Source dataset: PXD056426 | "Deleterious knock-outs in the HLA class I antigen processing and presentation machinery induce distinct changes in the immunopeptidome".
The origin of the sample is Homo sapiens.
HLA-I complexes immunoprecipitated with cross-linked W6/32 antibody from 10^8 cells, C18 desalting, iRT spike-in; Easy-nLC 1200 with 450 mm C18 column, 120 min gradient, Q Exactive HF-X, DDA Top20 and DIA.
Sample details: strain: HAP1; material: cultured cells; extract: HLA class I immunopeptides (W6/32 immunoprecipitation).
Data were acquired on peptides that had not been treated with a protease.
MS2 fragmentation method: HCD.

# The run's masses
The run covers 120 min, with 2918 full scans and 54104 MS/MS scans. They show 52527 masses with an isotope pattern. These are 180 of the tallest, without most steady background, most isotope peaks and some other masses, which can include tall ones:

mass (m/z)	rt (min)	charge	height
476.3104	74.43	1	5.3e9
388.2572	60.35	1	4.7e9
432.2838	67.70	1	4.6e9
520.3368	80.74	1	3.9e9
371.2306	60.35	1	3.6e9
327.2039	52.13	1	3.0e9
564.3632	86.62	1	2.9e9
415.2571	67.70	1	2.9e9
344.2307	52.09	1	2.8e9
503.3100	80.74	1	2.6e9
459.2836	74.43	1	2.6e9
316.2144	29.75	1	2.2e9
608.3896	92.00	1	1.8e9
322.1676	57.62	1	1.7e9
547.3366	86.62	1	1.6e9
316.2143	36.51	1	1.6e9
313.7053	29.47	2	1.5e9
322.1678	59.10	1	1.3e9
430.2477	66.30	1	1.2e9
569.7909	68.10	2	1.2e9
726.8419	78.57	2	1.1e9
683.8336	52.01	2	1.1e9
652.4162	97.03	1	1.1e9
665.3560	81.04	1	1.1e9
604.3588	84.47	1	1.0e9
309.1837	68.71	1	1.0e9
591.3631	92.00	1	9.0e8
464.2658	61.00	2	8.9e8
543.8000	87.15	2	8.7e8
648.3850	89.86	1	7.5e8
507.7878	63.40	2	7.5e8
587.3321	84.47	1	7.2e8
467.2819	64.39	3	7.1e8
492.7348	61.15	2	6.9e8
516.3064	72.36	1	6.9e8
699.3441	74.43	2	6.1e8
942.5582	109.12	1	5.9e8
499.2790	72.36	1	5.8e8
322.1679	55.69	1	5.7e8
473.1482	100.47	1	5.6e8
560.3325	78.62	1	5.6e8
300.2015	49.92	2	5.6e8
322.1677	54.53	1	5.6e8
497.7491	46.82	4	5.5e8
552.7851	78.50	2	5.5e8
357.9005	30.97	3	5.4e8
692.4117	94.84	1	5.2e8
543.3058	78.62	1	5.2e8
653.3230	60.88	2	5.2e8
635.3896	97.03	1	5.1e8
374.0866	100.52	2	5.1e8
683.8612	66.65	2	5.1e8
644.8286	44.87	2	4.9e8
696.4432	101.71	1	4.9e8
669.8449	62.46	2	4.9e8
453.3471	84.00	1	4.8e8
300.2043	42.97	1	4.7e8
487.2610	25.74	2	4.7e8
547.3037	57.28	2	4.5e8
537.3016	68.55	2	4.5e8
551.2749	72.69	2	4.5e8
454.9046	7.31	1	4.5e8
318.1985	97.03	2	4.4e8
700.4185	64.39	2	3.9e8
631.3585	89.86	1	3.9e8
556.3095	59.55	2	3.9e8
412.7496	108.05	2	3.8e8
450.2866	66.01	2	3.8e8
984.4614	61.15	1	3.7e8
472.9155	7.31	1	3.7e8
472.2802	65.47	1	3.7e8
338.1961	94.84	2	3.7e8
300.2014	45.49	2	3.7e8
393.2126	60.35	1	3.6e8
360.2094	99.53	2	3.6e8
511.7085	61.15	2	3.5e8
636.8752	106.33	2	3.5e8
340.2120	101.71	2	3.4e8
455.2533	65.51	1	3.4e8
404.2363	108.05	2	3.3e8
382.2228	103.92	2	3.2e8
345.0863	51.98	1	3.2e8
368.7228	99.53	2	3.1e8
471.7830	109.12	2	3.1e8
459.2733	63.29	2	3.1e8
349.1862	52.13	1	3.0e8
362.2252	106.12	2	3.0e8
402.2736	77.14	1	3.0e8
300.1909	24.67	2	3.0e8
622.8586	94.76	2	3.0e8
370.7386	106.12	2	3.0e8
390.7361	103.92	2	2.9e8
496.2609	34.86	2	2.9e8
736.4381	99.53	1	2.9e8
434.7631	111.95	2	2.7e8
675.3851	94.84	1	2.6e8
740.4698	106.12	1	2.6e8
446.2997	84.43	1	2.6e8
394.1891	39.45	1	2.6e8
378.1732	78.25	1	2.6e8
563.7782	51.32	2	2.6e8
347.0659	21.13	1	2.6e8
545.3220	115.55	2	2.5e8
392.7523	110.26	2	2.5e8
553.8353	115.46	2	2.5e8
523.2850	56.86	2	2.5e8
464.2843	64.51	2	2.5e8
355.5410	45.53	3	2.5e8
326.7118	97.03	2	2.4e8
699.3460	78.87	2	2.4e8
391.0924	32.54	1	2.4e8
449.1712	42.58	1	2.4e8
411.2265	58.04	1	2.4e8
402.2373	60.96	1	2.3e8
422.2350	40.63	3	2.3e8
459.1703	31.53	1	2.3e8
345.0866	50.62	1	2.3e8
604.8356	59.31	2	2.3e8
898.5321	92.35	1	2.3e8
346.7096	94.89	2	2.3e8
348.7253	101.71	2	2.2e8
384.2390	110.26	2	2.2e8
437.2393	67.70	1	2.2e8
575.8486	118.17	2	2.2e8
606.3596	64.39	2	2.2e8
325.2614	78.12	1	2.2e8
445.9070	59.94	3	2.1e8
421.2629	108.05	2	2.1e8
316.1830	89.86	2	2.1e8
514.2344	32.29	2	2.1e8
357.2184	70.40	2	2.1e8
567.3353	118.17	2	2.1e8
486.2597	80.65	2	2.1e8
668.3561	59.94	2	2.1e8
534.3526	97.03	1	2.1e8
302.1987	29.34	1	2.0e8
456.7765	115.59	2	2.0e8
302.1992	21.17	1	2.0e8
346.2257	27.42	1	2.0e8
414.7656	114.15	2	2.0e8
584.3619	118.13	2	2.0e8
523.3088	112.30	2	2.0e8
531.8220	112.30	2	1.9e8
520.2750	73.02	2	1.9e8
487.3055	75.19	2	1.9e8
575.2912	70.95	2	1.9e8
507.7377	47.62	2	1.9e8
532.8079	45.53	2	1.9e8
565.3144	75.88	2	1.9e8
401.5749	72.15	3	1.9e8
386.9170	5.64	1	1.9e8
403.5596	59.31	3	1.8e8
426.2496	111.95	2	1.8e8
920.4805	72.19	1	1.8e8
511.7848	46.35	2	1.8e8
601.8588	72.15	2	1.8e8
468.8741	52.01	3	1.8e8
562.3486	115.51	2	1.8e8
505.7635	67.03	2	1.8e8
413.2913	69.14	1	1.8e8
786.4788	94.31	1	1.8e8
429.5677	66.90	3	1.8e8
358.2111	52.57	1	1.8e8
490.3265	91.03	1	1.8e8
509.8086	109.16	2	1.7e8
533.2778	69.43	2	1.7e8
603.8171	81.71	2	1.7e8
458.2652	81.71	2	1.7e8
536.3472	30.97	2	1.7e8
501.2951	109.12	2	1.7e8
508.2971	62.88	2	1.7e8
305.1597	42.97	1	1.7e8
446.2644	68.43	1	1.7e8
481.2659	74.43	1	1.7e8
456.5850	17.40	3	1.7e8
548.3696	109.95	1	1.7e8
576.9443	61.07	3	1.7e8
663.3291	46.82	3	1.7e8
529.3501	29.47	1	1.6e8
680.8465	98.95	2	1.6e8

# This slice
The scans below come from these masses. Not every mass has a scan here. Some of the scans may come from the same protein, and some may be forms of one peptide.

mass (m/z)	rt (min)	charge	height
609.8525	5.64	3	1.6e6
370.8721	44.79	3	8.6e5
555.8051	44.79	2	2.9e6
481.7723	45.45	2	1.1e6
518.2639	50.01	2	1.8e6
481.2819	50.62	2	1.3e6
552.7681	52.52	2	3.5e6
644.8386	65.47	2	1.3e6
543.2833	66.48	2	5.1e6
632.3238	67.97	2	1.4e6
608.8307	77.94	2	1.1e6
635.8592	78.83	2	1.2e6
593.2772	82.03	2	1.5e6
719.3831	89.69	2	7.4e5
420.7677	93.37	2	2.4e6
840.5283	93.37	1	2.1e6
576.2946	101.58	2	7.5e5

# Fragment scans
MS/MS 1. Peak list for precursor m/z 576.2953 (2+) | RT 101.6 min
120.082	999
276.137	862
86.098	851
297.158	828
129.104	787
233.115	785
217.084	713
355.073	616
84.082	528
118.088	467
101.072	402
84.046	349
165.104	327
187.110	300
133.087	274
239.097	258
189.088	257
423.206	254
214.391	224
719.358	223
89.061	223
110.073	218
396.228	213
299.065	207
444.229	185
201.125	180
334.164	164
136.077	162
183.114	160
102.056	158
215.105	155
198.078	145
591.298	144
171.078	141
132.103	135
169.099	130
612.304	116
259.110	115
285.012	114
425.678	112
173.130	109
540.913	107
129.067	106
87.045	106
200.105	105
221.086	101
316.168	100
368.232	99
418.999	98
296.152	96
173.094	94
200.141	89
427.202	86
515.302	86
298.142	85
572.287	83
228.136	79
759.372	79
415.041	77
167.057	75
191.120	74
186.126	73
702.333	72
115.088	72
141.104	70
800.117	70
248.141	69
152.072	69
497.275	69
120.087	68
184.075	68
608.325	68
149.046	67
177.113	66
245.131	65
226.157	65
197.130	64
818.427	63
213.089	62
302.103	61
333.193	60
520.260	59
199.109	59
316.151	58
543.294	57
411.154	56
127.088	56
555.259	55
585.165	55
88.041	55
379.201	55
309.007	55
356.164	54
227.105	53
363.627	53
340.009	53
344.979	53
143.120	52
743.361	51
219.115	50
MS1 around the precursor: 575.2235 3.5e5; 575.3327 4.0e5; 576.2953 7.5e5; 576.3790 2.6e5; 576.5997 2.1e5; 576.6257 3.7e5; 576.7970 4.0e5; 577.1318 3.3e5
Matched peaks:
118.088 → y1
233.115 → y2
334.164 → y3
276.137 → b2
423.206 → b3
520.260 → b4
591.298 → b5
719.358 → b6
818.427 → b7
215.105 → y2-H2O
316.151 → y3-H2O
259.110 → b2-NH3
702.333 → b6-NH3
248.141 → a2
297.158 → internal-PAQ
316.168 → internal-FPA
396.228 → internal-PAQV
444.229 → internal-QFPA
497.275 → internal-PAQVT
612.304 → internal-PAQVTD
84.046 → immonium Q-NH3
88.041 → immonium D
101.072 → immonium Q
120.082 → immonium F
ID: FQFPAQVTDV
P(correct): 99%
Source protein: Serine/threonine-protein kinase MRCK alpha (CDC42BPA, Q5VT25)

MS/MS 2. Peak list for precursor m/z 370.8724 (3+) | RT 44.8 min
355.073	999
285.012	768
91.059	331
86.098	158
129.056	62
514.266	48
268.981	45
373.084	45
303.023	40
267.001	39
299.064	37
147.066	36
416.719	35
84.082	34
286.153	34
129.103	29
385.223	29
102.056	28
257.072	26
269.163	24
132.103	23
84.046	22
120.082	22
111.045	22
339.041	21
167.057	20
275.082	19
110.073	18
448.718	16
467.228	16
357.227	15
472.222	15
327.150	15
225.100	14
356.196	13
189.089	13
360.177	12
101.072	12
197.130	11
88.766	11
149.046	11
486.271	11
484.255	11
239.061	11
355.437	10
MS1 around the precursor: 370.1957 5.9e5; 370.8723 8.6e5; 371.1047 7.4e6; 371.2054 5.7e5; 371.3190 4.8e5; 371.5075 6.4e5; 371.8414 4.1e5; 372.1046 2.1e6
Matched peaks:
132.103 → y1
269.163 → y2
356.196 → y3
484.255 → y4
286.153 → b2
385.223 → b3
514.266 → b4
467.228 → y4-NH3
357.227 → a3
486.271 → a4
84.046 → immonium E-H2O
86.098 → immonium L/I
101.072 → immonium Q
102.056 → immonium E
110.073 → immonium H
ID: REVEIQSHL
P(correct): 90%
Source protein: Aurora kinase A (AURKA, O14965)

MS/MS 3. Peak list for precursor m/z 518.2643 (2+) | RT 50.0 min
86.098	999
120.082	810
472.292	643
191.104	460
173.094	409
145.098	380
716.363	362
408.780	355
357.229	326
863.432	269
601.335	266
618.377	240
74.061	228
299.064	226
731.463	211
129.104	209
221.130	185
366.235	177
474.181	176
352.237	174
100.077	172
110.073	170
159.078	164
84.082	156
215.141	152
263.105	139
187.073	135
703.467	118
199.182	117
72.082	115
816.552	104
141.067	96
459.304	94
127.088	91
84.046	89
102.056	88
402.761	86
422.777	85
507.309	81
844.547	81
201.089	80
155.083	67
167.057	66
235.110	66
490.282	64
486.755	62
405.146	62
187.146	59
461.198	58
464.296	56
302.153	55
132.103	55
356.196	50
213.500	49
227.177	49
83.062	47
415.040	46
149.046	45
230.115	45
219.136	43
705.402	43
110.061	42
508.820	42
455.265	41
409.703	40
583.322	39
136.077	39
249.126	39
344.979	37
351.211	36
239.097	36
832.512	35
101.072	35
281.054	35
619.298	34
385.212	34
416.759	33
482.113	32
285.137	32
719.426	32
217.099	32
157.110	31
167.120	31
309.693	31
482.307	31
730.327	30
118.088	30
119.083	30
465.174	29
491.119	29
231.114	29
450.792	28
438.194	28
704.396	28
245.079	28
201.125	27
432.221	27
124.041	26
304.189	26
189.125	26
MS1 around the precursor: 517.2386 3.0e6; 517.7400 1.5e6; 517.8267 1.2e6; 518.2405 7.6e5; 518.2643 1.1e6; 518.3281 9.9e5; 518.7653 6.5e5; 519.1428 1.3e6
Matched peaks:
118.088 → y1
219.136 → y2
472.292 → y4
601.335 → y5
716.363 → y6
863.432 → y7
432.221 → y7++
173.094 → b2
100.077 → y1-H2O
201.125 → y2-H2O
357.229 → y3-H2O
455.265 → y4-NH3
583.322 → y5-H2O
155.083 → b2-H2O
302.153 → b3-H2O
145.098 → a2
72.082 → immonium V
74.061 → immonium T
84.046 → immonium E-H2O
102.056 → immonium E
120.082 → immonium F
ID: ATFDEPRTV
P(correct): 99%
Source protein: Pannexin-2 (PANX2, Q96RD6)

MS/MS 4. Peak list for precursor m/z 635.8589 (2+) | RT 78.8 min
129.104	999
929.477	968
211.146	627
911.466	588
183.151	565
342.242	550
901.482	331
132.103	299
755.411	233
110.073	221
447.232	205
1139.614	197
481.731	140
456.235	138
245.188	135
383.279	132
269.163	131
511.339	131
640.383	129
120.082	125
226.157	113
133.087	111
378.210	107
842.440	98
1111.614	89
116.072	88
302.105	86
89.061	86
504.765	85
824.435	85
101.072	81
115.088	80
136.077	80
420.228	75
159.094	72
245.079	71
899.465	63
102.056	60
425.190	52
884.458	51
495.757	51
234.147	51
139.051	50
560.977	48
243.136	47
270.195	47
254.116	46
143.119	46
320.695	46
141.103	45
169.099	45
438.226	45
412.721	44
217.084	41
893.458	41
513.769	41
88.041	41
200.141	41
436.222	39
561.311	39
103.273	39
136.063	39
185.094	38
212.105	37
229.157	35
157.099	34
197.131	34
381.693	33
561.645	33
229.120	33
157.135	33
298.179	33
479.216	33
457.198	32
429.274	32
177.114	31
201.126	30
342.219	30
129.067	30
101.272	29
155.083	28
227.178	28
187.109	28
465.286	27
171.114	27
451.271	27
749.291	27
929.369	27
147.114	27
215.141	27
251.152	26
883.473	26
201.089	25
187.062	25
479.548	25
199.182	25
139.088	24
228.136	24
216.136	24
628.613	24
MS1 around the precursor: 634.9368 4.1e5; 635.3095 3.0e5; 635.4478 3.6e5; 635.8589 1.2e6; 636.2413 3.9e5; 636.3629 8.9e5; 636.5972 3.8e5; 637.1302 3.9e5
Matched peaks:
132.103 → y1
245.188 → y2
342.242 → y3
429.274 → y4
270.195 → b2
383.279 → b3
511.339 → b4
640.383 → b5
320.695 → b5++
755.411 → b6
378.210 → b6++
842.440 → b7
929.477 → b8
513.769 → b9++
1139.614 → b10
227.178 → y2-H2O
824.435 → b7-H2O
412.721 → b7-H2O++
911.466 → b8-H2O
456.235 → b8-H2O++
504.765 → b9-H2O++
561.311 → b10-H2O++
901.482 → a8
1111.614 → a10
298.179 → internal-SPL
88.041 → immonium D
101.072 → immonium Q
102.056 → immonium E
ID: RLLQEDSSPLL
P(correct): 99%
Source protein: Probable ATP-dependent RNA helicase DDX41 (DDX41, Q9UJV9)

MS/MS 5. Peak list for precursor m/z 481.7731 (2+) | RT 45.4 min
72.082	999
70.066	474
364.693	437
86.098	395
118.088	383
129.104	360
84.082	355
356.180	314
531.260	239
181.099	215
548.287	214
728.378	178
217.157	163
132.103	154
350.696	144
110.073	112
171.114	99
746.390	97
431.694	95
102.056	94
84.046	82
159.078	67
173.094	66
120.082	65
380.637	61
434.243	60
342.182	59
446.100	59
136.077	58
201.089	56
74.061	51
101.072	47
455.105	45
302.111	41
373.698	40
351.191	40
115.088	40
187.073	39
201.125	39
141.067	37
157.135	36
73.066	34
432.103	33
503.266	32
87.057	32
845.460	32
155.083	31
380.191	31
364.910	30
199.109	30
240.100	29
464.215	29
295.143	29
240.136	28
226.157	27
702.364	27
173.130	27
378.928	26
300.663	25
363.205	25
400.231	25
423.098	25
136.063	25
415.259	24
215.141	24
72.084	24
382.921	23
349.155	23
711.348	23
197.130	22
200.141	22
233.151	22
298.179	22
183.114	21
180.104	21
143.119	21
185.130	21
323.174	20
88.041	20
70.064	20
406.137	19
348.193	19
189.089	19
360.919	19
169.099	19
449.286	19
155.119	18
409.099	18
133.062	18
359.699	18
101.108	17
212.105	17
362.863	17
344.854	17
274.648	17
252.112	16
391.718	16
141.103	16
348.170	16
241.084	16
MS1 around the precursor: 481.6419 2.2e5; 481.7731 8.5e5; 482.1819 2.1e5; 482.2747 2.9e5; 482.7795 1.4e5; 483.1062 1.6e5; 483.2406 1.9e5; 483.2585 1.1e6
Matched peaks:
118.088 → y1
217.157 → y2
415.259 → y4
200.141 → b2
363.205 → b3
434.243 → b4
548.287 → b5
274.648 → b5++
323.174 → b6++
746.390 → b7
373.698 → b7++
845.460 → b8
183.114 → b2-NH3
531.260 → b5-NH3
728.378 → b7-H2O
364.693 → b7-H2O++
101.108 → a1
298.179 → internal-PTV
349.155 → internal-YAN
70.064 → immonium P
72.082 → immonium V
74.061 → immonium T
84.082 → immonium K-NH3
87.057 → immonium N
136.077 → immonium Y
ID: KAYANPTVV
P(correct): 99%
Source protein: F-box only protein 11 (FBXO11, Q86XK2)

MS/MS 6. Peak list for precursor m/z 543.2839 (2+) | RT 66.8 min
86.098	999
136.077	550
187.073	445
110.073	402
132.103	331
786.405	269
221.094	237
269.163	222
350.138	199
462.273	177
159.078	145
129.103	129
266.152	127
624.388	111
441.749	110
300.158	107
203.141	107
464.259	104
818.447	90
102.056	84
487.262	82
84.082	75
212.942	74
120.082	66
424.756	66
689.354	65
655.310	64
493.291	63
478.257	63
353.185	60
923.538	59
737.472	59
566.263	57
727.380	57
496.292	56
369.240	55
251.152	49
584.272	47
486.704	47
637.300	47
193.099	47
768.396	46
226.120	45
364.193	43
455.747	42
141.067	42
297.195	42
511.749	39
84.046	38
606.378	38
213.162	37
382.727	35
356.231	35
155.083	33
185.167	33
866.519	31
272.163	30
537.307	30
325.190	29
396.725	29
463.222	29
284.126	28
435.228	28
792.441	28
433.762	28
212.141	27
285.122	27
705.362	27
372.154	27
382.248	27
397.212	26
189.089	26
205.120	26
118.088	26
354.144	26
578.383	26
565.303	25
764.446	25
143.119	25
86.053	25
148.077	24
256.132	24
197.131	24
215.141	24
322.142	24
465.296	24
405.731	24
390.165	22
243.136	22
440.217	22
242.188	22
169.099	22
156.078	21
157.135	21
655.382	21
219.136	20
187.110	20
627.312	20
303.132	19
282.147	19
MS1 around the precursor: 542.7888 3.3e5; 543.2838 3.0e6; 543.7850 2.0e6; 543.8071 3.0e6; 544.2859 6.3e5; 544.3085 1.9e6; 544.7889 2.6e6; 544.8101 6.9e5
Matched peaks:
132.103 → y1
203.141 → y2
689.354 → y8
786.405 → y9
187.073 → b2
300.158 → b3
397.212 → b4
565.303 → b6
768.396 → y9-H2O
282.147 → b3-H2O
159.078 → a2
272.163 → a3
537.307 → a6
256.132 → internal-PAS
266.152 → internal-PPA
303.132 → internal-ASSG
353.185 → internal-PPAS
440.217 → internal-PPASS
84.046 → immonium E-H2O
86.098 → immonium L/I
102.056 → immonium E
ID: GELPPASSGSAL
P(correct): 99%
Source protein: Cullin-associated NEDD8-dissociated protein 1 (CAND1, Q86VP6)
Likely also present: YGEIKNIHL, 2+, precursor 543.81. Ions: b2 221.094, y2 269.163, b3 350.138, y3 382.248, b4 463.222, y4 496.292, y5 624.388, b6 705.362, y6 737.472, b7 818.447, y7 866.519, y8 923.538

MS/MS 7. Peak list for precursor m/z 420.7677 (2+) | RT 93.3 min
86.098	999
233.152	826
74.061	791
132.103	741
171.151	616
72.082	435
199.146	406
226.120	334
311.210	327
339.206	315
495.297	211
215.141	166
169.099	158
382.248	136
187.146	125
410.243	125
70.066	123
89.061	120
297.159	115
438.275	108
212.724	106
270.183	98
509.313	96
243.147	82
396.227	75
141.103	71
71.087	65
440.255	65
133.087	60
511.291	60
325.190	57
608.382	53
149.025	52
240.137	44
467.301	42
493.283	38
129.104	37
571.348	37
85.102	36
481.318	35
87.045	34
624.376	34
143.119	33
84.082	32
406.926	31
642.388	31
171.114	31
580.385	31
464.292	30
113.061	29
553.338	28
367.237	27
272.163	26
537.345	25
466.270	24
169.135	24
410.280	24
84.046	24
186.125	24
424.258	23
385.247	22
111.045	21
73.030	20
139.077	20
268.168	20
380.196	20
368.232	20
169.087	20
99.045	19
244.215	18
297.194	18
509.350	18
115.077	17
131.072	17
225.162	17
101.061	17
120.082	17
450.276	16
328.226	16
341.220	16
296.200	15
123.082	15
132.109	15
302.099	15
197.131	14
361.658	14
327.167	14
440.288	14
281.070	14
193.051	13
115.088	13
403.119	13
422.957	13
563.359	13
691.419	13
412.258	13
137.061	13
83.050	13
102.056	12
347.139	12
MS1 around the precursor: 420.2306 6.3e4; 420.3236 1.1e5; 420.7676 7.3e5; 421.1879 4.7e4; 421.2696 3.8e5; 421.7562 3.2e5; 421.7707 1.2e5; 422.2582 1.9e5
Matched peaks:
132.103 → y1
233.152 → y2
571.348 → y6
642.388 → y7
199.146 → b2
270.183 → b3
367.237 → b4
438.275 → b5
495.297 → b6
608.382 → b7
215.141 → y2-H2O
328.226 → y3-H2O
385.247 → y4-H2O
553.338 → y6-H2O
624.376 → y7-H2O
691.419 → b8-H2O
171.151 → a2
410.280 → a5
467.301 → a6
580.385 → a7
412.258 → precursor-NH3++
141.103 → internal-AP-CO
143.119 → internal-VA-CO
169.099 → internal-AP
171.114 → internal-VA
226.120 → internal-PAG
240.137 → internal-APA
268.168 → internal-VAP
272.163 → internal-GIT
297.159 → internal-APAG
339.206 → internal-VAPA
440.255 → internal-PAGIT
70.066 → immonium P
72.082 → immonium V
74.061 → immonium T
86.098 → immonium L/I
ID: VVAPAGITL
P(correct): 99%
Source protein: Inosine-5'-monophosphate dehydrogenase 2 (IMPDH2, P12268)

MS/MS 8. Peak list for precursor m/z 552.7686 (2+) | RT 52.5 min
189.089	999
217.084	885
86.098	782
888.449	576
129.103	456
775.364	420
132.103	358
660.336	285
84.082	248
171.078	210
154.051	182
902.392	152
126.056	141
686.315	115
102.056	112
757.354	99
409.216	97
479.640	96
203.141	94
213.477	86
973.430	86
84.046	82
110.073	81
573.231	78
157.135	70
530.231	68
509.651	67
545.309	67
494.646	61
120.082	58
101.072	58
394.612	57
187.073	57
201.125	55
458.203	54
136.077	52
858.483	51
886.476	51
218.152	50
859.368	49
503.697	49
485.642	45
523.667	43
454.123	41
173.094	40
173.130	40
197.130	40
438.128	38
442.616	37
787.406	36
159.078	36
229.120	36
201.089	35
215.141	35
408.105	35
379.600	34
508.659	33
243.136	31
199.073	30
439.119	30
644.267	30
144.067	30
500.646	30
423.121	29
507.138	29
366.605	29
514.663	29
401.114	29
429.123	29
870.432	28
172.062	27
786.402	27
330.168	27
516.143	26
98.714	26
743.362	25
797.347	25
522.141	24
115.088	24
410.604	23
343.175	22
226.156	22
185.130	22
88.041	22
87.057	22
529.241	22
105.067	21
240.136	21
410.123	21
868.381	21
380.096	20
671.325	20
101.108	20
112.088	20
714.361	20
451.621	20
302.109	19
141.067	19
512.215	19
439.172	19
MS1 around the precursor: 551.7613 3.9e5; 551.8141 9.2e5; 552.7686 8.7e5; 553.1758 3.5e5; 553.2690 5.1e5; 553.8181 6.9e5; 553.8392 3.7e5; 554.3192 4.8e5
Matched peaks:
132.103 → y1
203.141 → y2
545.309 → y5
660.336 → y6
775.364 → y7
888.449 → y8
217.084 → b2
330.168 → b3
902.392 → b8
973.430 → b9
185.130 → y2-H2O
757.354 → y7-H2O
870.432 → y8-H2O
199.073 → b2-H2O
189.089 → a2
159.078 → internal-AD-CO
187.073 → internal-AD
201.125 → internal-LD-CO
215.141 → internal-EL-CO
229.120 → internal-LD
243.136 → internal-EL
343.175 → internal-DRA
458.203 → internal-DDRA
84.046 → immonium E-H2O
86.098 → immonium L/I
88.041 → immonium D
102.056 → immonium E
112.088 → immonium R-NH3
ID: SELDDRADAL
P(correct): 99%
Source protein: Vesicle-associated membrane protein 1 (VAMP1, P23763) (or a close relative)

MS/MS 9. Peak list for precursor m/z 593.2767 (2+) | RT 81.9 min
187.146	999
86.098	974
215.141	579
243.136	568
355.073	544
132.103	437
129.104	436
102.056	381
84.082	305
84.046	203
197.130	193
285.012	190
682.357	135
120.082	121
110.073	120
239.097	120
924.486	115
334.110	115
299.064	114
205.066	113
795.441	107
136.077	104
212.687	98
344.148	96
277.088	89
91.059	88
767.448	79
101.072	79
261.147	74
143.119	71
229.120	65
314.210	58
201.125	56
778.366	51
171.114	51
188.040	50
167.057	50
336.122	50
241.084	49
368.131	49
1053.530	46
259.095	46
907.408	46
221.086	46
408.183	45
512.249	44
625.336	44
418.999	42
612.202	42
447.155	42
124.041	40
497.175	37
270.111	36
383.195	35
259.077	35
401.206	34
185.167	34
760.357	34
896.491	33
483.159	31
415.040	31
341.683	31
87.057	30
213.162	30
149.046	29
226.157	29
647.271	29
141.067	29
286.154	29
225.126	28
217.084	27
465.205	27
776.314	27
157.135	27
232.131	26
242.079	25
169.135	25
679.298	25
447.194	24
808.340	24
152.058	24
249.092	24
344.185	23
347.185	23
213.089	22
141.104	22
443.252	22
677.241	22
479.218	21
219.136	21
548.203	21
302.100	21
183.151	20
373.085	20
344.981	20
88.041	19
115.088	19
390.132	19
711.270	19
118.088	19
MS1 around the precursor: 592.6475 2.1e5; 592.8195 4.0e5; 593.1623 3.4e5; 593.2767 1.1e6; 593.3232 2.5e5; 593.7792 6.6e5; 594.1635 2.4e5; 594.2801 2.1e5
Matched peaks:
132.103 → y1
261.147 → y2
408.183 → y3
465.205 → y4
215.141 → b2
314.210 → b3
443.252 → b4
778.366 → b7
243.136 → y2-H2O
344.185 → y3-CH4SO
401.206 → y4-CH4SO
447.194 → y4-H2O
679.298 → y6-CH4SO
808.340 → y7-CH4SO
907.408 → y8-CH4SO
197.130 → b2-H2O
760.357 → b7-H2O
187.146 → a2
185.167 → internal-LV-CO
201.125 → internal-VE-CO
205.066 → internal-GM[Oxidation]
213.162 → internal-LV
229.120 → internal-VE
249.092 → internal-M[Oxidation]E-CO
259.077 → internal-M[Oxidation]E-H2O
277.088 → internal-M[Oxidation]E
334.110 → internal-GM[Oxidation]E
336.122 → internal-DYG
344.148 → internal-VED
368.131 → internal-YGM[Oxidation]
483.159 → internal-DYGM[Oxidation]
497.175 → internal-YGM[Oxidation]E
84.046 → immonium E-H2O
86.098 → immonium L/I
88.041 → immonium D
102.056 → immonium E
136.077 → immonium Y
ID: TLVEDYGM[Oxidation]EL
P(correct): 99%
Source protein: 26S proteasome non-ATPase regulatory subunit 12 (PSMD12, O00232)

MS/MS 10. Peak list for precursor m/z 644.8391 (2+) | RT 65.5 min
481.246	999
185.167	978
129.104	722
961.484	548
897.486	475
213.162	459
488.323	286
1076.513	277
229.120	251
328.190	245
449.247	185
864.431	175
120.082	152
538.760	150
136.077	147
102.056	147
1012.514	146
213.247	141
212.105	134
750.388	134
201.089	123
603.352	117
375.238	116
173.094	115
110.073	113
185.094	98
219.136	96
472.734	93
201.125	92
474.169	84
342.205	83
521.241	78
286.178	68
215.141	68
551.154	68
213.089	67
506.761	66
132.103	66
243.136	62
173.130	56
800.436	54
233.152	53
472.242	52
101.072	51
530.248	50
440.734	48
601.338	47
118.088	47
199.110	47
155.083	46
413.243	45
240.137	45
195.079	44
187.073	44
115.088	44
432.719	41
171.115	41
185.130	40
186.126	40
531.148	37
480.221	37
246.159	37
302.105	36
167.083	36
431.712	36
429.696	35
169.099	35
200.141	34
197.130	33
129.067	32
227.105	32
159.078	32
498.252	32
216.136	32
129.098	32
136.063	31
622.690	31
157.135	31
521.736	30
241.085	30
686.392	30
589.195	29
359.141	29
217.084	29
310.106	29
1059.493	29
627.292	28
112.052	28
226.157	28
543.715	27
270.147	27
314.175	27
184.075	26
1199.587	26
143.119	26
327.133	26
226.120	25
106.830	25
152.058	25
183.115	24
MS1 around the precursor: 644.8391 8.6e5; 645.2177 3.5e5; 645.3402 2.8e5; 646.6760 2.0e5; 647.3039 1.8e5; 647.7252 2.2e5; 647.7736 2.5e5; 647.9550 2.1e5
Matched peaks:
118.088 → y1
219.136 → y2
375.238 → y3
488.323 → y4
603.352 → y5
750.388 → y6
864.431 → y7
432.719 → y7++
961.484 → y8
481.246 → y8++
1076.513 → y9
538.760 → y9++
213.162 → b2
328.190 → b3
201.125 → y2-H2O
686.392 → y6-CH4SO
800.436 → y7-CH4SO
897.486 → y8-CH4SO
449.247 → y8-CH4SO++
472.242 → y8-H2O++
472.734 → y8-NH3++
1012.514 → y9-CH4SO
1059.493 → y9-NH3
506.761 → y9-CH4SO++
530.248 → y9-NH3++
185.167 → a2
185.094 → internal-DP-CO
212.105 → internal-PN
213.089 → internal-DP
229.120 → internal-LD
327.133 → internal-DPN
359.141 → internal-PNM[Oxidation]
474.169 → internal-DPNM[Oxidation]
ID: VLDPNM[Oxidation]DLRTV
P(correct): 99%
Source protein: WD repeat-containing protein 48 (WDR48, Q8TAF3)

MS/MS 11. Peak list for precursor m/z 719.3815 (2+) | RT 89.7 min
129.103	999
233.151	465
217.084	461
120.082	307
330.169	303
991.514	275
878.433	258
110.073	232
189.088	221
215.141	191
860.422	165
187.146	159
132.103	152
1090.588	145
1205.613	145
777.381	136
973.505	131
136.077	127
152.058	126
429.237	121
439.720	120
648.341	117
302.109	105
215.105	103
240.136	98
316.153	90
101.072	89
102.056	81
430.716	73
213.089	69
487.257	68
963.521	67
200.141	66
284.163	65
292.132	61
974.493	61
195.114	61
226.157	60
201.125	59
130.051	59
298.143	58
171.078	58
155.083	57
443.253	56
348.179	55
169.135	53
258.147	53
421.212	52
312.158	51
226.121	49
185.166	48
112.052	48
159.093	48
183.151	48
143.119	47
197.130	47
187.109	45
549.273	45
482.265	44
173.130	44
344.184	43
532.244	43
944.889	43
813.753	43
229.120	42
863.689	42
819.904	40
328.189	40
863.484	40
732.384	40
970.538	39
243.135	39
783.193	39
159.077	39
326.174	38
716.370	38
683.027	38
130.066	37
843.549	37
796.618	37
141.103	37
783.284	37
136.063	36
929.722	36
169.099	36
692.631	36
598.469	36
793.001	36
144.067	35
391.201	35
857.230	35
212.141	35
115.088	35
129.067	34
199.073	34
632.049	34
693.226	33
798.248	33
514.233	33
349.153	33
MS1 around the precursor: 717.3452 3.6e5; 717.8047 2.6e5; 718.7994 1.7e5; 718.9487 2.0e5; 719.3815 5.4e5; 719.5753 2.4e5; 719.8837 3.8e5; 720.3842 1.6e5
Matched peaks:
132.103 → y1
233.151 → y2
348.179 → y3
258.147 → b2
421.212 → b3
549.273 → b4
648.341 → b5
777.381 → b6
878.433 → b7
439.720 → b7++
991.514 → b8
1090.588 → b9
1205.613 → b10
215.141 → y2-H2O
330.169 → y3-H2O
429.237 → y4-H2O
240.136 → b2-H2O
532.244 → b4-NH3
860.422 → b7-H2O
430.716 → b7-H2O++
973.505 → b8-H2O
974.493 → b8-NH3
487.257 → b8-H2O++
963.521 → a8
298.143 → internal-VDT-H2O
316.153 → internal-VDT
326.174 → internal-ETI-H2O
328.189 → internal-IVD
344.184 → internal-ETI
391.201 → internal-YQV
443.253 → internal-VETI
101.072 → immonium Q
102.056 → immonium E
136.077 → immonium Y
ID: KEYQVETIVDTL
P(correct): 99%
Source protein: Cullin-associated NEDD8-dissociated protein 1 (CAND1, Q86VP6) (or a close relative)

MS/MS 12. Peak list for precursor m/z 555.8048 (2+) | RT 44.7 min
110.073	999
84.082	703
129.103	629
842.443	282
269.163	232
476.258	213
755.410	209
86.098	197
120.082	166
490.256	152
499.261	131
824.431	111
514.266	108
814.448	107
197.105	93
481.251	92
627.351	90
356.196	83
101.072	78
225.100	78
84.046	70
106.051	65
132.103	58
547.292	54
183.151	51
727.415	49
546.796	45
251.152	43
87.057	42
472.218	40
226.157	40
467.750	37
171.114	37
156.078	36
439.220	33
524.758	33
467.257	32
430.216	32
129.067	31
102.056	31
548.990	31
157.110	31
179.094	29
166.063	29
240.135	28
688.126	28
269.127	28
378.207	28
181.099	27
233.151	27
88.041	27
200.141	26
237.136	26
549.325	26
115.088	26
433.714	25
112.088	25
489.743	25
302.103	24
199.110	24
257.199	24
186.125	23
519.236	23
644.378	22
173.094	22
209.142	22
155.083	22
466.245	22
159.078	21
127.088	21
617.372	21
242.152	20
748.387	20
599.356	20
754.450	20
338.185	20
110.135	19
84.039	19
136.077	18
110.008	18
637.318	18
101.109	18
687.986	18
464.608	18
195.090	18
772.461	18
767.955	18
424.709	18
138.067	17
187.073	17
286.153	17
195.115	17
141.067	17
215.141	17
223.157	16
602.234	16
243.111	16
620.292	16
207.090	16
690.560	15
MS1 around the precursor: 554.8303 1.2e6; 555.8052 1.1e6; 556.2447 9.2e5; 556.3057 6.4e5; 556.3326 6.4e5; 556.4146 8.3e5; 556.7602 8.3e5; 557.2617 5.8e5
The same neutral mass as scan 2, at another charge and at about the same time. Recurring here: scan 2's b2, b4, y1, y2 and y3.
Matched peaks:
132.103 → y1
269.163 → y2
356.196 → y3
286.153 → b2
514.266 → b4
627.351 → b5
755.410 → b6
378.207 → b6++
842.443 → b7
490.256 → b8++
251.152 → y2-H2O
338.185 → y3-H2O
466.245 → y4-H2O
269.127 → b2-NH3
824.431 → b7-H2O
481.251 → b8-H2O++
599.356 → a5
727.415 → a6
814.448 → a7
546.796 → precursor-H2O++
547.292 → precursor-NH3++
197.105 → internal-SH-CO
207.090 → internal-SH-H2O
225.100 → internal-SH
242.152 → internal-IQ
84.046 → immonium E-H2O
86.098 → immonium L/I
101.072 → immonium Q
102.056 → immonium E
110.073 → immonium H
112.088 → immonium R-NH3
ID: REVEIQSHL
P(correct): 99%
Source protein: Aurora kinase A (AURKA, O14965)

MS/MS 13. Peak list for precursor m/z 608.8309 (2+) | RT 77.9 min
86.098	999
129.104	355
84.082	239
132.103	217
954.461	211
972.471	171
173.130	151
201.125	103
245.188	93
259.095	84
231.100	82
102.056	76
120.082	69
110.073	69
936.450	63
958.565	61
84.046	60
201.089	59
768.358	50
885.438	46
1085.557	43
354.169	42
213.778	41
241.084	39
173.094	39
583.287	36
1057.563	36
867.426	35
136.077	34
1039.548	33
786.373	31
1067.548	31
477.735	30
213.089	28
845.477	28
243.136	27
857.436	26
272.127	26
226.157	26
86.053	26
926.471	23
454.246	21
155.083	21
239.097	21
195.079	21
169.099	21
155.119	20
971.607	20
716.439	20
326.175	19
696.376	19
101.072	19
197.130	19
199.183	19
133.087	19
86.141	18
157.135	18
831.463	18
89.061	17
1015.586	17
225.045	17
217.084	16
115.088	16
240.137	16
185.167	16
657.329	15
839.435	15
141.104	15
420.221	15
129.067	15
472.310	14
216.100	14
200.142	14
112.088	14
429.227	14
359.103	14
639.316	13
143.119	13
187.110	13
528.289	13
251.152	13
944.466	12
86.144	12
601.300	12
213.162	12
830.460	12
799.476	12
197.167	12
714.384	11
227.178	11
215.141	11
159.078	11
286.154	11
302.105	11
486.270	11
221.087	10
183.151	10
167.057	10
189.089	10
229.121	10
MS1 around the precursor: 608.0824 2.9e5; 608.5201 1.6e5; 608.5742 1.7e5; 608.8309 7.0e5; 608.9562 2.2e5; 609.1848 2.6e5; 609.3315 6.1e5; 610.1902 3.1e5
Matched peaks:
132.103 → y1
245.188 → y2
716.439 → y6
845.477 → y7
958.565 → y8
259.095 → b2
657.329 → b5
786.373 → b6
885.438 → b7
972.471 → b8
1085.557 → b9
227.178 → y2-H2O
241.084 → b2-H2O
354.169 → b3-H2O
639.316 → b5-H2O
768.358 → b6-H2O
867.426 → b7-H2O
954.461 → b8-H2O
477.735 → b8-H2O++
1067.548 → b9-H2O
102.056 → a1
231.100 → a2
857.436 → a7
944.466 → a8
1057.563 → a9
169.099 → internal-VS-H2O
173.130 → internal-SI-CO
187.110 → internal-VS
201.125 → internal-SI
215.141 → internal-EI-CO
229.121 → internal-EV
243.136 → internal-EI
286.154 → internal-ER
528.289 → internal-EIER
84.046 → immonium E-H2O
86.098 → immonium L/I
112.088 → immonium R-NH3
ID: EEIEREVSIL
P(correct): 99%
Source protein: Death-associated protein kinase 2 (DAPK2, Q9UIK4)

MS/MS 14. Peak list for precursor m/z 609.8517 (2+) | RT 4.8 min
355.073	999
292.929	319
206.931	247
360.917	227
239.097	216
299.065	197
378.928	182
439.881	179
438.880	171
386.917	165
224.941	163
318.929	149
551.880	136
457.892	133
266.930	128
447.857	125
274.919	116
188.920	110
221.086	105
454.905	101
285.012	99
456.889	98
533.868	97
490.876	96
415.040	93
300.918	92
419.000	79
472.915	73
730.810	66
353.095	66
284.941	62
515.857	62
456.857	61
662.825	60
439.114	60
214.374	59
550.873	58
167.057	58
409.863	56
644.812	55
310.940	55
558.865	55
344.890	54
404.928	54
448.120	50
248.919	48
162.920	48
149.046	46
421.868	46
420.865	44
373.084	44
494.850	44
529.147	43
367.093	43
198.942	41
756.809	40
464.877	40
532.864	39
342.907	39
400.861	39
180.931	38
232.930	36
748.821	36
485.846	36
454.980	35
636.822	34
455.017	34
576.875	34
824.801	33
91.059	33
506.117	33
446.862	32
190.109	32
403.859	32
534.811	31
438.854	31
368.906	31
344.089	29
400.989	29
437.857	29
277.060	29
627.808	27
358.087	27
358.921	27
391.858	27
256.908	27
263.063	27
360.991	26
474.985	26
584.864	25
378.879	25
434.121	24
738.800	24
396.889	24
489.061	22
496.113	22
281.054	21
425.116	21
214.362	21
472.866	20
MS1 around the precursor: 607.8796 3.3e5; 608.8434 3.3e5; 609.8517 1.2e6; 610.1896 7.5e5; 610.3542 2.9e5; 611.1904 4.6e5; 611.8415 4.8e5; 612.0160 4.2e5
Matched peaks: none
ID: unknown

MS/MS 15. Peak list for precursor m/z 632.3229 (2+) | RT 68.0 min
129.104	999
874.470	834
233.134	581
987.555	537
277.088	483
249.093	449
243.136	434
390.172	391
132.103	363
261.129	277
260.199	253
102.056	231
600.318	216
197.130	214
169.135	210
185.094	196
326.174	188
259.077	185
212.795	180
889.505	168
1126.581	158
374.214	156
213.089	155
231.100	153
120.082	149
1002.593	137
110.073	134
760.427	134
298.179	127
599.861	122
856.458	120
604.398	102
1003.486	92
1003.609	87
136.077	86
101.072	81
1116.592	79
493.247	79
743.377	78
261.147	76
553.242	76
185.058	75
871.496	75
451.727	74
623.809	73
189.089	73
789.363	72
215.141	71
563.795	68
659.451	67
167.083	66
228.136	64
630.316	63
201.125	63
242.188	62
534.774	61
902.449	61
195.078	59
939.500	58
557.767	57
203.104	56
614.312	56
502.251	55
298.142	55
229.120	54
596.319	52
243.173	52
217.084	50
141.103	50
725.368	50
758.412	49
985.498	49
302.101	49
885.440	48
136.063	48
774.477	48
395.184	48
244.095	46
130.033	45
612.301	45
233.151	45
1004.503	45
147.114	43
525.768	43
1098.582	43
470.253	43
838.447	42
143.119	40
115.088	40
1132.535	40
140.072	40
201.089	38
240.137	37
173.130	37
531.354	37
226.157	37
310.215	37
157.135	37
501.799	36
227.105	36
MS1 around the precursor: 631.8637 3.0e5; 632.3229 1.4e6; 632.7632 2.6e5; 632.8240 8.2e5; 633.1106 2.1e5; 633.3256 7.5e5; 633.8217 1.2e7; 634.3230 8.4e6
Matched peaks:
132.103 → y1
261.147 → y2
760.427 → y6
874.470 → y7
987.555 → y8
1116.592 → y9
277.088 → b2
390.172 → b3
789.363 → b6
395.184 → b6++
902.449 → b7
451.727 → b7++
502.251 → b8++
1132.535 → b9
243.136 → y2-H2O
856.458 → y7-H2O
1098.582 → y9-H2O
213.089 → b2-CH4SO
259.077 → b2-H2O
326.174 → b3-CH4SO
725.368 → b6-CH4SO
838.447 → b7-CH4SO
939.500 → b8-CH4SO
493.247 → b8-H2O++
557.767 → b9-H2O++
249.093 → a2
600.318 → precursor-CH4SO++
623.809 → precursor-NH3++
102.056 → immonium E
ID: M[Oxidation]EINERLTEL
P(correct): 99%
Source protein: Serine/threonine-protein kinase MRCK alpha (CDC42BPA, Q5VT25)

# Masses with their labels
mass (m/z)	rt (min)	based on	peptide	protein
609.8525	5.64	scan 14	unknown	-
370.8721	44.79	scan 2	REVEIQSHL	AURKA
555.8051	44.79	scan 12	REVEIQSHL	AURKA
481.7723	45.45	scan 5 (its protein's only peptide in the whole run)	KAYANPTVV	FBXO11 (rests on one peptide)
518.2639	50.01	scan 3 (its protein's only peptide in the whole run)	ATFDEPRTV	PANX2 (rests on one peptide)
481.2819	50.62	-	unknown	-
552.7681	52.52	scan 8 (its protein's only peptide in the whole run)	SELDDRADAL	VAMP1 (or a close relative) (rests on one peptide)
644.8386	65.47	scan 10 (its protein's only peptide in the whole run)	VLDPNM[Oxidation]DLRTV	WDR48 (rests on one peptide)
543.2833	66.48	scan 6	GELPPASSGSAL	CAND1
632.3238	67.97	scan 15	M[Oxidation]EINERLTEL	CDC42BPA
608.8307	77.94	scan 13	EEIEREVSIL	DAPK2
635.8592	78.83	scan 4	RLLQEDSSPLL	DDX41
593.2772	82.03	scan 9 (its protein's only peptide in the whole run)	TLVEDYGM[Oxidation]EL	PSMD12 (rests on one peptide)
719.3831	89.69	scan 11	KEYQVETIVDTL	CAND1 (or a close relative)
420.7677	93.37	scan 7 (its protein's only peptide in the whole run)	VVAPAGITL	IMPDH2 (rests on one peptide)
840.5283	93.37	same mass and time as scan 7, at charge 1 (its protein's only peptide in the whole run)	VVAPAGITL	IMPDH2 (rests on one peptide)
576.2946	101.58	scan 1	FQFPAQVTDV	CDC42BPA

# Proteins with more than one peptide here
- Scans 1 and 15: 2 peptides of Serine/threonine-protein kinase MRCK alpha (CDC42BPA, Q5VT25). These scans cover residues 301-310 and 580-589 of its 1732 residues.
- Scans 6 and 11: 2 peptides of Cullin-associated NEDD8-dissociated protein 1 (CAND1, Q86VP6). These scans cover residues 80-91 and 115-126 of its 1230 residues. 1 of the peptides could also come from a close relative.